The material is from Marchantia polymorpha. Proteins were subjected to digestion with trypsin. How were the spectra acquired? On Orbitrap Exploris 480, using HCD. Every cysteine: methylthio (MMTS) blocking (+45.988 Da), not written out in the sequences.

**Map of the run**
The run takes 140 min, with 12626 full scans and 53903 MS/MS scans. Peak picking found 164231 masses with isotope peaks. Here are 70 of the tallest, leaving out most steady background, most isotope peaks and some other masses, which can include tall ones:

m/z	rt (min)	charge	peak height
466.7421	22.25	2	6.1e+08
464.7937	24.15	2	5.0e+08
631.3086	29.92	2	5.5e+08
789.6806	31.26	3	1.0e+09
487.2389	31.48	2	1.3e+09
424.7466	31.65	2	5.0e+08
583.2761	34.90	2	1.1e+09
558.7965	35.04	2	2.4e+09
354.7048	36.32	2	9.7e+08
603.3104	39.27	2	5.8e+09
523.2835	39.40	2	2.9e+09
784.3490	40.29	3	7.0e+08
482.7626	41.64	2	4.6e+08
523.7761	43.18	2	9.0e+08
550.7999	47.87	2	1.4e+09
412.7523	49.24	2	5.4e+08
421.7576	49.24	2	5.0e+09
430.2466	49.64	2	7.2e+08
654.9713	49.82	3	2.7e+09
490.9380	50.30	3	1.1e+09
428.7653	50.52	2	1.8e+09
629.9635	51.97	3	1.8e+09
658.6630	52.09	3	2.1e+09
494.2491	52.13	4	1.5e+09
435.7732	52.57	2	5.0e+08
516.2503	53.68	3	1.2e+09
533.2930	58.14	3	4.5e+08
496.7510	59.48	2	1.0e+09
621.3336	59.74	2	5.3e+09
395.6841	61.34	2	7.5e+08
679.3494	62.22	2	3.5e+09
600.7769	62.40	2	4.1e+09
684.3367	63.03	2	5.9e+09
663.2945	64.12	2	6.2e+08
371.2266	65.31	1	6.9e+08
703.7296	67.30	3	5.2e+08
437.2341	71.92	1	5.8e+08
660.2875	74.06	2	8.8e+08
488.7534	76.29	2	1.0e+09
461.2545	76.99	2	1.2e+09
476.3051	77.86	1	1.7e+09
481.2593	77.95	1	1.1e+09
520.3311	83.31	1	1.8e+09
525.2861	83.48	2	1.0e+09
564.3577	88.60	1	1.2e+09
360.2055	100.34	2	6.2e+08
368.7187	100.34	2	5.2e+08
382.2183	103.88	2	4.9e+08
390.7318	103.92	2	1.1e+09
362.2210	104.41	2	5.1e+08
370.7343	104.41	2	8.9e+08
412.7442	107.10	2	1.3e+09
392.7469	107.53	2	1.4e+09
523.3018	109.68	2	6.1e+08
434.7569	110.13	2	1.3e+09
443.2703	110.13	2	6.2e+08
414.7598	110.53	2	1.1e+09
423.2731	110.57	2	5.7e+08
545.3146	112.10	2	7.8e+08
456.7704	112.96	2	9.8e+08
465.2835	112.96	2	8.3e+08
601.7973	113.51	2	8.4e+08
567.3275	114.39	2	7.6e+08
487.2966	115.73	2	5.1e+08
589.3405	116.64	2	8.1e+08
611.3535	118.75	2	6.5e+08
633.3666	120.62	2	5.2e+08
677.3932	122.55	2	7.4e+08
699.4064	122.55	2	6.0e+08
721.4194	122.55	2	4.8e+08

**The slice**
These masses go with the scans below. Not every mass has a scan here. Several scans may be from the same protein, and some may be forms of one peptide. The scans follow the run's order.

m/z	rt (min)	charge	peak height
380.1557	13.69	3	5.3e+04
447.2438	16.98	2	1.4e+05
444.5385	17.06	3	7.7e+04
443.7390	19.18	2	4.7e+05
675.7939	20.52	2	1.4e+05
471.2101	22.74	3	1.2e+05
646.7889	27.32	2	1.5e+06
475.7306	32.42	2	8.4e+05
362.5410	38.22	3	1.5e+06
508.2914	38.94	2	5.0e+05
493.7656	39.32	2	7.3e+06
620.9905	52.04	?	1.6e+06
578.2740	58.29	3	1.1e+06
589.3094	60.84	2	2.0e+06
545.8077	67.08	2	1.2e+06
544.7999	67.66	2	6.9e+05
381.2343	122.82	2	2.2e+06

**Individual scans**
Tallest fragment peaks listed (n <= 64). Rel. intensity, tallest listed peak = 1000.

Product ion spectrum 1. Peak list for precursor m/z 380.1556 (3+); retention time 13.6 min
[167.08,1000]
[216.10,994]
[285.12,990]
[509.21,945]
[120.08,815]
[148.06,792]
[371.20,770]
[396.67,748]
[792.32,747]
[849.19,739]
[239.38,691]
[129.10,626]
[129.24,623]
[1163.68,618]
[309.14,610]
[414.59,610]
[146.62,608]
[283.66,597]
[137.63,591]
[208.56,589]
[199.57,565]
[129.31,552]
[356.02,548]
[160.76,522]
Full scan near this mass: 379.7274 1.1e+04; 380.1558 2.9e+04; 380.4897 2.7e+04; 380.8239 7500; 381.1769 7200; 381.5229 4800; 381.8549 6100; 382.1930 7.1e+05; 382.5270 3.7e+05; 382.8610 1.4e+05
Ranked matches:
  SQMGPEHSHE (confidence 98%)
Fragment annotation:
- 148.06: y(1)
- 216.10: b(2)
- 285.12: y(2)
- 396.67: y(7)++
- 509.21: y(4)
- 792.32: y(7)

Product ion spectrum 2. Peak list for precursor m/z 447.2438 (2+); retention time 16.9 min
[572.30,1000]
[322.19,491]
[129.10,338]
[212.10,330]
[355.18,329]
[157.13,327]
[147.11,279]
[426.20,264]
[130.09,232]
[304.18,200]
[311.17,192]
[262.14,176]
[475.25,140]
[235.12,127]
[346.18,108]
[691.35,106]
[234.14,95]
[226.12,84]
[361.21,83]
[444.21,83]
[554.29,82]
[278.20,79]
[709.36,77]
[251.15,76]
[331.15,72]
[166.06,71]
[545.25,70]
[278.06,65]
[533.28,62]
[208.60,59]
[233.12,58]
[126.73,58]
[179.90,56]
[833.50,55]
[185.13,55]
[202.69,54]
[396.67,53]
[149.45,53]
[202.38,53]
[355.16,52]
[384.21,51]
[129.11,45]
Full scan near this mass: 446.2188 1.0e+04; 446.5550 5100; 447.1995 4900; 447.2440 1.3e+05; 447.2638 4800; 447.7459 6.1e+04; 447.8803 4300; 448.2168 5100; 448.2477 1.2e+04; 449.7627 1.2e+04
Ranked matches:
  ALHPNVDK (confidence 99%)
Fragment annotation:
- 129.10: y(1)-H2O
- 130.09: y(1)-NH3
- 147.11: y(1)
- 157.13: a(2)
- 185.13: b(2)
- 212.10: int. PN
- 235.12: int. HP
- 251.15: int. LH
- 262.14: y(2)
- 304.18: b(3)-H2O
- 311.17: int. PNV
- 322.19: b(3)
- 346.18: y(6)-H2O++
- 355.18: y(6)++
- 361.21: y(3)
- 426.20: int. PNVD
- 475.25: y(4)
- 533.28: b(5)
- 554.29: y(5)-H2O
- 572.30: y(5)
- 691.35: y(6)-H2O
- 709.36: y(6)

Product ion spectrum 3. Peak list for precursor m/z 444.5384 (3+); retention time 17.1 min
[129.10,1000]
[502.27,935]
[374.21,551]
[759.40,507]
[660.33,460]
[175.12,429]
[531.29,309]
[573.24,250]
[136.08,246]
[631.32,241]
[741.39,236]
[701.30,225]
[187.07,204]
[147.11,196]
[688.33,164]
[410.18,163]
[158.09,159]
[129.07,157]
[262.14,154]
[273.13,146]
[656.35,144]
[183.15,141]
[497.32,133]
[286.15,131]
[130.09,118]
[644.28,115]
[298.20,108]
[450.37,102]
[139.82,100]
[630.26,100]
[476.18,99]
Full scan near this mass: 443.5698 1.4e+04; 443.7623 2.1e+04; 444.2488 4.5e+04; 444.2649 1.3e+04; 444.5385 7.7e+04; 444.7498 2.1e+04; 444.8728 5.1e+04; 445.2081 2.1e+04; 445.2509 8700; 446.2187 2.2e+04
Ranked matches:
  SGHGAYAGEGAAQR (confidence 99%)
Fragment annotation:
- 129.07: int. GA
- 136.08: imm(Y)
- 158.09: y(1)-NH3
- 175.12: y(1)
- 187.07: int. GE
- 286.15: y(2)-NH3
- 374.21: y(3)
- 410.18: b(5)
- 502.27: y(5)
- 573.24: b(6)
- 631.32: y(6)
- 644.28: b(7)
- 688.33: y(7)
- 701.30: b(8)

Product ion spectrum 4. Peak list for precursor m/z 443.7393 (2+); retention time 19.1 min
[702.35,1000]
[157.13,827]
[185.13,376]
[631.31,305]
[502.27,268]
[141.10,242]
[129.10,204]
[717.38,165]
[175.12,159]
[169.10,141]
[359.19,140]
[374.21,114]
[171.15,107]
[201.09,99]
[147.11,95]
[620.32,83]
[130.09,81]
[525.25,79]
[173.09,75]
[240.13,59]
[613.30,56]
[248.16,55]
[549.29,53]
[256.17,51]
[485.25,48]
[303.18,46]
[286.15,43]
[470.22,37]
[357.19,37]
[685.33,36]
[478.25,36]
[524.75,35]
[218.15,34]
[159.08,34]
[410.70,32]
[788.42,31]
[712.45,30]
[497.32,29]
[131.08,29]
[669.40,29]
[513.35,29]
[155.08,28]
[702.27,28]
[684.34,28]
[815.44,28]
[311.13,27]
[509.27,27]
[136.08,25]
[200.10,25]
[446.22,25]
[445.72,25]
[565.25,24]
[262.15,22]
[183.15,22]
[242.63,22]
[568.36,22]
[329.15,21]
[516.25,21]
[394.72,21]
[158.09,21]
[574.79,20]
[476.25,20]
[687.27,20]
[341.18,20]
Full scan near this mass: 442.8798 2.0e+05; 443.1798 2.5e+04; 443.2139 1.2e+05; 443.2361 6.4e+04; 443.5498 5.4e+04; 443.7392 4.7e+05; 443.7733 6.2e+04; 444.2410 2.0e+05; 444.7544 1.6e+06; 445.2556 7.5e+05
Ranked matches:
  ALAEQAQR (confidence 99%)
Fragment annotation:
- 157.13: a(2)
- 158.09: y(1)-NH3
- 173.09: int. AE-CO
- 175.12: y(1)
- 185.13: b(2)
- 200.10: int. QA
- 201.09: int. AE
- 256.17: b(3)
- 286.15: y(2)-NH3
- 303.18: y(2)
- 311.13: int. AEQ-H2O
- 329.15: int. AEQ
- 357.19: y(3)-NH3
- 374.21: y(3)
- 485.25: y(4)-NH3
- 502.27: y(4)
- 613.30: y(5)-H2O
- 631.31: y(5)
- 684.34: y(6)-H2O
- 685.33: y(6)-NH3
- 702.35: y(6)
- 815.44: y(7)

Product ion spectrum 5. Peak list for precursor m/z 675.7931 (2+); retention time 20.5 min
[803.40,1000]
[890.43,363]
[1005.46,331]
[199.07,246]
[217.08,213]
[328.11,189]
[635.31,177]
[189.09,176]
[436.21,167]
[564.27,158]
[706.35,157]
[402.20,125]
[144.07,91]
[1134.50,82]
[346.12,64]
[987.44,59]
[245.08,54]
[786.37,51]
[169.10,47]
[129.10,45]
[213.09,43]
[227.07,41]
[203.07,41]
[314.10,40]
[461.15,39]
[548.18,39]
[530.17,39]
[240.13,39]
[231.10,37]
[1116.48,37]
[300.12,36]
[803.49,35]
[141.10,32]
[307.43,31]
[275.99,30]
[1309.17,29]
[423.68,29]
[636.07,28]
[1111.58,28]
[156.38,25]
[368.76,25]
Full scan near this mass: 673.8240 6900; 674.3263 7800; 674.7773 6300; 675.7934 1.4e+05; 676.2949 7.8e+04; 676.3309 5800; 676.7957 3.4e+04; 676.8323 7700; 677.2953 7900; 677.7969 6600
Ranked matches:
  DTEDSPAAQSSSR (confidence 99%)
Fragment annotation:
- 141.10: int. PA-CO
- 169.10: int. PA
- 189.09: a(2)
- 199.07: b(2)-H2O
- 203.07: int. DS
- 213.09: int. TE-H2O
- 217.08: b(2)
- 227.07: int. ED-H2O
- 231.10: int. TE
- 240.13: int. PAA
- 245.08: int. ED
- 300.12: int. DSP
- 328.11: b(3)-H2O
- 346.12: b(3)
- 402.20: y(8)++
- 436.21: y(4)
- 461.15: b(4)
- 530.17: b(5)-H2O
- 548.18: b(5)
- 564.27: y(5)
- 635.31: y(6)
- 706.35: y(7)
- 786.37: y(8)-NH3
- 803.40: y(8)
- 890.43: y(9)
- 987.44: y(10)-H2O
- 1005.46: y(10)
- 1116.48: y(11)-H2O
- 1134.50: y(11)

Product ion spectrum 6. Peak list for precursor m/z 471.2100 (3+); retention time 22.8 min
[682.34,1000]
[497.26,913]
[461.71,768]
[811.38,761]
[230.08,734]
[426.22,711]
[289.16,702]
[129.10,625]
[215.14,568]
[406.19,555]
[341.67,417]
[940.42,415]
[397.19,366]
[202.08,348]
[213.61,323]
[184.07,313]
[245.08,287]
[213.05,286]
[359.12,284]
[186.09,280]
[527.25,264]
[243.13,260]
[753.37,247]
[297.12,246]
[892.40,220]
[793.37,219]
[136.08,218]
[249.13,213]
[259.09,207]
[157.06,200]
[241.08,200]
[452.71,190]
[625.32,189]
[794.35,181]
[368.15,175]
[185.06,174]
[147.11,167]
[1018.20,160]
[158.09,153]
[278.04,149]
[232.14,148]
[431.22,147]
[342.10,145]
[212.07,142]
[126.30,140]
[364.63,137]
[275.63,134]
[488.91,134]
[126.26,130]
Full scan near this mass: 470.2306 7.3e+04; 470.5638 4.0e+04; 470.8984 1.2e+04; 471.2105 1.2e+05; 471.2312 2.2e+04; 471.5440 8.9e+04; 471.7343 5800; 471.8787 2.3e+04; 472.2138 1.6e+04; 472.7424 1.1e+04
Ranked matches:
  NDELEEGQAHGGR (confidence 99%)
Fragment annotation:
- 158.09: y(1)-NH3
- 186.09: int. GQ
- 202.08: a(2)
- 212.07: b(2)-H2O
- 213.05: b(2)-NH3
- 213.61: y(4)++
- 215.14: int. EL-CO
- 230.08: b(2)
- 232.14: y(2)
- 241.08: int. EE-H2O
- 243.13: int. EL
- 245.08: int. DE
- 249.13: y(5)++
- 259.09: int. EE
- 289.16: y(3)
- 341.67: y(7)++
- 342.10: b(3)-NH3
- 359.12: b(3)
- 397.19: y(8)-H2O++
- 406.19: y(8)++
- 426.22: y(4)
- 461.71: y(9)-H2O++
- 497.26: y(5)
- 527.25: y(10)++
- 625.32: y(6)
- 682.34: y(7)
- 793.37: y(8)-H2O
- 794.35: y(8)-NH3
- 811.38: y(8)
- 940.42: y(9)

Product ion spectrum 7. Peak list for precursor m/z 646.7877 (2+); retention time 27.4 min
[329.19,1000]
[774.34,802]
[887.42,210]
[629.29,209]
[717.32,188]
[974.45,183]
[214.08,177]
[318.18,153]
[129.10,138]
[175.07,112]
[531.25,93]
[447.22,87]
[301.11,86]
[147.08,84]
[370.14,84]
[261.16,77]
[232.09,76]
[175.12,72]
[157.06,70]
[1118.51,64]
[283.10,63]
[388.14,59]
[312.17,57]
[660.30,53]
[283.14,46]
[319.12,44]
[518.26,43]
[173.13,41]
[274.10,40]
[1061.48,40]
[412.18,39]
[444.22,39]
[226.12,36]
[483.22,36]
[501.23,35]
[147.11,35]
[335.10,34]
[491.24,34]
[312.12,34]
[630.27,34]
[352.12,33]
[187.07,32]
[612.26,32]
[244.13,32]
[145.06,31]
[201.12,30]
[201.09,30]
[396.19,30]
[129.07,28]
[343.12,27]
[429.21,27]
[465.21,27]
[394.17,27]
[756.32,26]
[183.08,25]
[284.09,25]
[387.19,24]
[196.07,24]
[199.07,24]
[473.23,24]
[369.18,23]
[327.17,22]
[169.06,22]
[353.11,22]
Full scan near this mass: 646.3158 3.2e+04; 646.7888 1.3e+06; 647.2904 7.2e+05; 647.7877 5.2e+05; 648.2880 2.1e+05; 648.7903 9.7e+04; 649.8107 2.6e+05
Ranked matches:
  SSGSSLGGESDPGR (confidence 99%)
Fragment annotation:
- 145.06: int. SG
- 147.08: a(2)
- 157.06: b(2)-H2O
- 169.06: int. GE-H2O
- 173.13: int. SL-CO
- 175.07: b(2)
- 175.12: y(1)
- 187.07: int. GE
- 201.12: int. SL
- 214.08: b(3)-H2O
- 232.09: b(3)
- 274.10: int. GES
- 301.11: b(4)-H2O
- 312.17: y(3)-NH3
- 319.12: b(4)
- 329.19: y(3)
- 388.14: b(5)-H2O
- 444.22: y(4)
- 501.23: b(6)-H2O
- 531.25: y(5)
- 660.30: y(6)
- 717.32: y(7)
- 756.32: y(8)-H2O
- 774.34: y(8)
- 887.42: y(9)
- 974.45: y(10)
- 1061.48: y(11)
- 1118.51: y(12)

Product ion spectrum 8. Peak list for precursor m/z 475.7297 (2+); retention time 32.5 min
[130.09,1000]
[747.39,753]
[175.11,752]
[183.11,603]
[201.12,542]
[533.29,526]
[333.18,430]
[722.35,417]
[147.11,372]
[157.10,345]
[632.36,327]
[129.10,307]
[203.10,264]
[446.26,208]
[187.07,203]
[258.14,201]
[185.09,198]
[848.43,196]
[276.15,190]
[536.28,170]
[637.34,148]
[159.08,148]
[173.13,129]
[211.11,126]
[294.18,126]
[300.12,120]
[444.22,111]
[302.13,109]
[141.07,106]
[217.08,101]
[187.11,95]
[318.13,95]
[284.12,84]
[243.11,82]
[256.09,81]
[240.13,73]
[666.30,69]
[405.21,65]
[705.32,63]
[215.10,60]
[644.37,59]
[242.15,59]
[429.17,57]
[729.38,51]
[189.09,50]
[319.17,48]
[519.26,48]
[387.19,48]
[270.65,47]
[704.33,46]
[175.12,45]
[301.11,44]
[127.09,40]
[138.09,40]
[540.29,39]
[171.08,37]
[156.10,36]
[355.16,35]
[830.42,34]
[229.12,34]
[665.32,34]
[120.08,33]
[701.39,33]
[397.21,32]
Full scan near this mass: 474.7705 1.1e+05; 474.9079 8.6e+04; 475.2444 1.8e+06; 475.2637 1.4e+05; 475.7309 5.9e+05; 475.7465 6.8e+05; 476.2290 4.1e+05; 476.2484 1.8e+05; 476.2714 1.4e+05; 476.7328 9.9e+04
Ranked matches:
  EVGENQFK (confidence 90%)
Fragment annotation:
- 120.08: imm(F)
- 129.10: y(1)-H2O
- 130.09: y(1)-NH3
- 147.11: y(1)
- 201.12: a(2)
- 211.11: b(2)-H2O
- 229.12: b(2)
- 258.14: a(3)
- 294.18: y(2)
- 301.11: int. GEN
- 405.21: y(3)-NH3
- 429.17: int. GENQ
- 519.26: y(4)-NH3
- 536.28: y(4)
- 665.32: y(5)
- 704.33: y(6)-H2O
- 705.32: y(6)-NH3
- 722.35: y(6)
Likely interfering peptide: TTDVSLGEK [z=2] - b(2) 203.10, y(2) 276.15, b(3) 318.13, y(3) 333.18, y(4) 446.26, y(5) 533.29, y(6) 632.36, y(7) 747.39, y(8) 848.43

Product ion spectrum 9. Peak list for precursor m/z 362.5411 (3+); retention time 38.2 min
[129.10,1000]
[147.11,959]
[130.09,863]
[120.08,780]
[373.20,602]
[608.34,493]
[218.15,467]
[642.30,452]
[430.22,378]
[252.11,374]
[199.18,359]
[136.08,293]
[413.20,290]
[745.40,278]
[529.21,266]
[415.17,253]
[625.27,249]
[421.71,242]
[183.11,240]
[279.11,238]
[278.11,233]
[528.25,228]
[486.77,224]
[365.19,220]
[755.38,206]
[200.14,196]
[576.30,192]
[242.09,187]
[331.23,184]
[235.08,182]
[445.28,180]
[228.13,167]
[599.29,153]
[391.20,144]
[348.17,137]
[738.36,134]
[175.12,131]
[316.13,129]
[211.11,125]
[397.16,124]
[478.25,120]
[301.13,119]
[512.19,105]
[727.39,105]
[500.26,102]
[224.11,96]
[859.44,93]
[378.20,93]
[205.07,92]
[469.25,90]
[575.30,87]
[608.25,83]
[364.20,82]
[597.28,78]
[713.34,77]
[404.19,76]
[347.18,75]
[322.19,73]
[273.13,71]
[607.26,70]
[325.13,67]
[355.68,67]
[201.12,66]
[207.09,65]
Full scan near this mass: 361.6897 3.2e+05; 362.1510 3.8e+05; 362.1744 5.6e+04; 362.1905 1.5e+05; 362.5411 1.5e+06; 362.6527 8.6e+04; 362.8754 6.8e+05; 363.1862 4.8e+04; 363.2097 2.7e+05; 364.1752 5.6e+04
Ranked matches:
  ILNHYNLAK (confidence 99%)
Fragment annotation:
- 129.10: y(1)-H2O
- 130.09: y(1)-NH3
- 136.08: imm(Y)
- 147.11: y(1)
- 199.18: a(2)
- 200.14: y(2)-H2O
- 201.12: y(2)-NH3
- 218.15: y(2)
- 224.11: int. NH-CO
- 228.13: int. LN
- 252.11: int. NH
- 273.13: int. HY-CO
- 278.11: int. YN
- 301.13: int. HY
- 331.23: y(3)
- 365.19: int. LNH
- 373.20: y(6)++
- 378.20: b(6)++
- 391.20: int. YNL
- 415.17: int. NHY
- 421.71: y(7)-NH3++
- 430.22: y(7)++
- 445.28: y(4)
- 478.25: y(8)-NH3++
- 486.77: y(8)++
- 528.25: int. LNHY
- 529.21: int. NHYN
- 608.34: y(5)
- 727.39: a(6)
- 738.36: b(6)-NH3
- 745.40: y(6)
- 755.38: b(6)
- 859.44: y(7)

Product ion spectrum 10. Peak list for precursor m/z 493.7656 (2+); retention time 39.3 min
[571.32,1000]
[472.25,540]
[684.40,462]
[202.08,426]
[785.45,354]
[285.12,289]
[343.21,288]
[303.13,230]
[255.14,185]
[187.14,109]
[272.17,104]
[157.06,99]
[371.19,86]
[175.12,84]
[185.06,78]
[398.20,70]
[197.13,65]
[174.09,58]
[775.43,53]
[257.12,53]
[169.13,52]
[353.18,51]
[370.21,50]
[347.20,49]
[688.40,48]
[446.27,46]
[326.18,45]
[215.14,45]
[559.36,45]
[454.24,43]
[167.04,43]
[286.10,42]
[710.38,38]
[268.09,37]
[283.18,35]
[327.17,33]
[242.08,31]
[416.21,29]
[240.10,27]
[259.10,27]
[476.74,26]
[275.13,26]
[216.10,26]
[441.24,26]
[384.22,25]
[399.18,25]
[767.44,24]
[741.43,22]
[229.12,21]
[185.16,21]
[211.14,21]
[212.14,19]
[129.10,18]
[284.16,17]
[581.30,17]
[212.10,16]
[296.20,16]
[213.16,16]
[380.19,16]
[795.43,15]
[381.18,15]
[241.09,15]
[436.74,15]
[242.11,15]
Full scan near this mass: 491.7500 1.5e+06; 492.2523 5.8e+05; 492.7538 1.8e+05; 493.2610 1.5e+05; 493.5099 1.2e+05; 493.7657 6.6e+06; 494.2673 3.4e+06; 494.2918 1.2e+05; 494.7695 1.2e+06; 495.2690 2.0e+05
Ranked matches:
  SNTLVEAPR (confidence 99%)
Fragment annotation:
- 174.09: a(2)
- 175.12: y(1)
- 185.06: b(2)-NH3
- 185.16: int. LV-CO
- 187.14: int. TL-CO
- 197.13: int. TL-H2O
- 202.08: b(2)
- 213.16: int. LV
- 215.14: int. TL
- 216.10: int. NT
- 229.12: int. VE
- 255.14: y(2)-NH3
- 272.17: y(2)
- 275.13: a(3)
- 285.12: b(3)-H2O
- 286.10: b(3)-NH3
- 303.13: b(3)
- 326.18: y(3)-NH3
- 343.21: y(3)
- 384.22: y(7)-H2O++
- 398.20: b(4)-H2O
- 399.18: b(4)-NH3
- 416.21: b(4)
- 441.24: y(8)-H2O++
- 454.24: y(4)-H2O
- 472.25: y(4)
- 571.32: y(5)
- 684.40: y(6)
- 767.44: y(7)-H2O
- 785.45: y(7)
Likely interfering peptide: NPSELVATR [z=2] - b(2) 212.10, y(3) 347.20, y(4) 446.27, y(5) 559.36, y(6) 688.40, y(7) 775.43

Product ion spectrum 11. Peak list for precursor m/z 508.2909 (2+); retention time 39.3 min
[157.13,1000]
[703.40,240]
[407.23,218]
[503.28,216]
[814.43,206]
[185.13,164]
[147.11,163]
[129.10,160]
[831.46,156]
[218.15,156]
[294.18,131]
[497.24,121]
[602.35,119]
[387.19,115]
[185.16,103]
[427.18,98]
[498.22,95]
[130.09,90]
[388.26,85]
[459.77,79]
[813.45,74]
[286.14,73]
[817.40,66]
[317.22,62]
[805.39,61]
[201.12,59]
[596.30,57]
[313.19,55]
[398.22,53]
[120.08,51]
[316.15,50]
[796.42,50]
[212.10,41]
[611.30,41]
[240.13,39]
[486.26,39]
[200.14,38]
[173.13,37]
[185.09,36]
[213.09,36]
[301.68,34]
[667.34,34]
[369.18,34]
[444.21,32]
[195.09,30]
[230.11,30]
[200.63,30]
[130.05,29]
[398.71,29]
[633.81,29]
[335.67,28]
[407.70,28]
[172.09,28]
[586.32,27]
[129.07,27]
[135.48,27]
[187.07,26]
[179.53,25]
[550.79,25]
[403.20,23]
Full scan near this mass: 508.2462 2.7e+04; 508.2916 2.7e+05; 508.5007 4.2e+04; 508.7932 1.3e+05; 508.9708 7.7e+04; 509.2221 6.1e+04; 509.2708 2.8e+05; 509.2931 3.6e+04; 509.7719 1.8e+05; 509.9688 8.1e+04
Ranked matches:
  AIQTVDAVAK (confidence 99%)
Fragment annotation:
- 129.10: y(1)-H2O
- 130.09: y(1)-NH3
- 147.11: y(1)
- 157.13: a(2)
- 185.13: b(2)
- 187.07: int. DA
- 200.14: y(2)-H2O
- 201.12: y(2)-NH3
- 212.10: int. QT-H2O
- 218.15: y(2)
- 230.11: int. QT
- 286.14: int. VDA
- 301.68: y(6)++
- 313.19: b(3)
- 316.15: int. TVD
- 317.22: y(3)
- 387.19: int. TVDA
- 388.26: y(4)
- 407.23: y(8)-H2O++
- 444.21: int. QTVD
- 486.26: y(5)-NH3
- 503.28: y(5)
- 602.35: y(6)
- 611.30: b(6)-NH3
- 703.40: y(7)
- 813.45: y(8)-H2O
- 814.43: y(8)-NH3
- 831.46: y(8)

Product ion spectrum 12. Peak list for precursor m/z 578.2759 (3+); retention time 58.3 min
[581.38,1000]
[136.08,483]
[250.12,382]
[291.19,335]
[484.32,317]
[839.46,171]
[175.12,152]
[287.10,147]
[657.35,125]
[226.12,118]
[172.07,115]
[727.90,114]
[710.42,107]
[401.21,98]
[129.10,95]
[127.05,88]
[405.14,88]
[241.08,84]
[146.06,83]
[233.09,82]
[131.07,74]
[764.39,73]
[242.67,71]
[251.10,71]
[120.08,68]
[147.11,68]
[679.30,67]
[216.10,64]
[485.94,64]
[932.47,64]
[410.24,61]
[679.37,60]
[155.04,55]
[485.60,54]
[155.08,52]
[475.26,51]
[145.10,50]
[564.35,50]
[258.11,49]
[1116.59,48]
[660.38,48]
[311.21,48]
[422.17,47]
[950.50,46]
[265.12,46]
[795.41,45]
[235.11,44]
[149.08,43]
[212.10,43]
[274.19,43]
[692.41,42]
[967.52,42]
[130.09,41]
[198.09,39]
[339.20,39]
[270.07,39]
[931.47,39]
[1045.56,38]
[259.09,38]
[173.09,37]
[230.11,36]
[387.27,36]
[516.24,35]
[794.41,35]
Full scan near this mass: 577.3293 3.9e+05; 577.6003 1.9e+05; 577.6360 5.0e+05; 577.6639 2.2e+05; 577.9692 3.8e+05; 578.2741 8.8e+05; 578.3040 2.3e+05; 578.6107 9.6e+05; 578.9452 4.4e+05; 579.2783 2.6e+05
Ranked matches:
  GNDYQTSQEEPPLVR (confidence 99%)
Fragment annotation:
- 136.08: imm(Y)
- 155.04: b(2)-NH3
- 172.07: b(2)
- 175.12: y(1)
- 198.09: int. SQ-H2O
- 212.10: int. QT-H2O
- 216.10: int. SQ
- 230.11: int. QT
- 241.08: int. EE-H2O
- 242.67: y(4)++
- 258.11: int. QE
- 259.09: int. EE
- 270.07: b(3)-NH3
- 274.19: y(2)
- 287.10: b(3)
- 291.19: y(5)++
- 387.27: y(3)
- 475.26: y(8)-H2O++
- 484.32: y(4)
- 564.35: y(5)-NH3
- 581.38: y(5)
- 692.41: y(6)-H2O
- 710.42: y(6)
- 839.46: y(7)
- 950.50: y(8)-NH3
- 967.52: y(8)

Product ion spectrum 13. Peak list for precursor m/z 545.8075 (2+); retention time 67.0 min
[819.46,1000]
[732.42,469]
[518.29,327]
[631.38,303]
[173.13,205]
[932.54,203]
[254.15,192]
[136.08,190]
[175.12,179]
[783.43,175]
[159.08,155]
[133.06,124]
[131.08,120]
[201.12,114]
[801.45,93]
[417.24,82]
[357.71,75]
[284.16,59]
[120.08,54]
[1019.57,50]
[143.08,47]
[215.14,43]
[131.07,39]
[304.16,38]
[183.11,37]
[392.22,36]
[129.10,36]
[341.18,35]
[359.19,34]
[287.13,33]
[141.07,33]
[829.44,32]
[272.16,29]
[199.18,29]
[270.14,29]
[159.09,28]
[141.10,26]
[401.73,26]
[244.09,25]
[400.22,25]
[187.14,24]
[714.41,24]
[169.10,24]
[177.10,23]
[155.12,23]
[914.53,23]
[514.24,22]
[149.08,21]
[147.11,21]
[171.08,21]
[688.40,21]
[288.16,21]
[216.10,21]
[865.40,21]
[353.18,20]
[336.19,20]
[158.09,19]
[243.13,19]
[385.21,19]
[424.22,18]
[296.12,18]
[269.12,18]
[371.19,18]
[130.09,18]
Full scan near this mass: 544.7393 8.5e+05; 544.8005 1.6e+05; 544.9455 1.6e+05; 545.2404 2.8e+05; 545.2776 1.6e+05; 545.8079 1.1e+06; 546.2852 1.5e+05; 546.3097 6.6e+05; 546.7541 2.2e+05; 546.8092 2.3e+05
Ranked matches:
  ASLSTLTLER (confidence 99%)
Fragment annotation:
- 131.08: a(2)
- 141.07: b(2)-H2O
- 158.09: y(1)-NH3
- 159.08: b(2)
- 173.13: int. SL-CO
- 175.12: y(1)
- 183.11: int. SL-H2O
- 187.14: int. TL-CO
- 201.12: int. SL
- 215.14: int. TL
- 243.13: int. LE
- 254.15: b(3)-H2O
- 270.14: int. SLS-H2O
- 272.16: b(3)
- 287.13: y(2)-NH3
- 288.16: int. SLS
- 304.16: y(2)
- 341.18: b(4)-H2O
- 357.71: y(6)-H2O++
- 359.19: b(4)
- 400.22: y(3)-NH3
- 417.24: y(3)
- 518.29: y(4)
- 631.38: y(5)
- 714.41: y(6)-H2O
- 732.42: y(6)
- 801.45: y(7)-H2O
- 819.46: y(7)
- 914.53: y(8)-H2O
- 932.54: y(8)
- 1019.57: y(9)

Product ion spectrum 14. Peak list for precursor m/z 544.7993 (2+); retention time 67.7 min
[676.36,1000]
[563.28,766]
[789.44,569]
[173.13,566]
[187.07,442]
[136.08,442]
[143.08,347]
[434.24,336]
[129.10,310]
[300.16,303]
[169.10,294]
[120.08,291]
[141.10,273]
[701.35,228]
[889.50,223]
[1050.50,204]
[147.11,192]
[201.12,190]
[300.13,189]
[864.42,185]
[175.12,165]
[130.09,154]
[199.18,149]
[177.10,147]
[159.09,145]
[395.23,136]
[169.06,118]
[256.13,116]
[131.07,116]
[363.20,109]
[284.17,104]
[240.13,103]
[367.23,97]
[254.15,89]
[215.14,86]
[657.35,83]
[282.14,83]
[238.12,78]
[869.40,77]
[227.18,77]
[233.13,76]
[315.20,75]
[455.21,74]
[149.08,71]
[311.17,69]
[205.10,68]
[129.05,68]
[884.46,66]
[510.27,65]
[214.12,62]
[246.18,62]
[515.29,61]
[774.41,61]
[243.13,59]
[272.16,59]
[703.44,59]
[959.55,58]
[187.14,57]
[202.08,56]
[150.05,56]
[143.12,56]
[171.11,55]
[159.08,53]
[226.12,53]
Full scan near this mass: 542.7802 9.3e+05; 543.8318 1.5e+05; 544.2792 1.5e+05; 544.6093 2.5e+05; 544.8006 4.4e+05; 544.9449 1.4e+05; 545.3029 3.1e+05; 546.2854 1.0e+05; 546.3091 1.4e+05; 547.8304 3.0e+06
Ranked matches:
  EGLLLEASTR (confidence 99%)
Fragment annotation:
- 159.08: a(2)
- 169.06: b(2)-H2O
- 175.12: y(1)
- 187.07: b(2)
- 272.16: a(3)
- 282.14: y(5)++
- 300.16: b(3)
- 363.20: y(3)
- 395.23: y(7)++
- 434.24: y(4)
- 563.28: y(5)
- 676.36: y(6)
- 789.44: y(7)
- 959.55: y(9)

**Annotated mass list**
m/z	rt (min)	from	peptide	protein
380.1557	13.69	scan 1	SQMGPEHSHE	SMP-LTD domain-containing protein (A0AAF6AN09)
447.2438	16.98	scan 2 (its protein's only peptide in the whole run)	ALHPNVDK	Uncharacterized protein (A0A176VNA5) (rests on one peptide)
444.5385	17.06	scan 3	SGHGAYAGEGAAQR	Dehydrin (A0AAF6BSE8)
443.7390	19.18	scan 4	ALAEQAQR	Exocyst complex component SEC5 (A0AAF6B586)
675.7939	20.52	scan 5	DTEDSPAAQSSSR	Exocyst complex component SEC5 (A0AAF6B586)
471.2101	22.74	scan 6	NDELEEGQAHGGR	Dehydrin (A0AAF6BSE8)
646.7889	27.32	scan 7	SSGSSLGGESDPGR	Exocyst complex component SEC5 (A0AAF6B586)
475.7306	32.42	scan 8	EVGENQFK	Exocyst complex component SEC5 (A0AAF6B586)
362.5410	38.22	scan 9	ILNHYNLAK	Exocyst complex component SEC5 (A0AAF6B586)
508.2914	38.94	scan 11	AIQTVDAVAK	Exocyst complex component SEC5 (A0AAF6B586)
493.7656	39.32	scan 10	SNTLVEAPR	Exocyst complex component SEC5 (A0AAF6B586)
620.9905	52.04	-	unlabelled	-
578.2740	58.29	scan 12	GNDYQTSQEEPPLVR	Exocyst complex component SEC5 (A0AAF6B586)
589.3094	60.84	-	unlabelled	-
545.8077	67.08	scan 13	ASLSTLTLER	MSP domain-containing protein (A0A176WLE5)
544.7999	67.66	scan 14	EGLLLEASTR	SMP-LTD domain-containing protein (A0AAF6AN09)
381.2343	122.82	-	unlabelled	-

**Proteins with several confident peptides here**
- Scans 1 and 14: 2 peptides of SMP-LTD domain-containing protein (Mp_1g08670, A0AAF6AN09). These scans cover residues 811-820 and 903-912 of its 912 residues.
- Scans 3 and 6: 2 peptides of Dehydrin (Mp_6g15610, A0AAF6BSE8). These scans cover residues 81-93 and 148-161 of its 505 residues.
- Scans 4, 5, 7, 8, 9, 10, 11 and 12: 8 peptides of Exocyst complex component SEC5 (Mp_4g01630, A0AAF6B586). These scans cover residues 15-22, 154-162, 185-197, 200-214, 308-317, 501-508, 868-876 and 1104-1117 of its 1178 residues.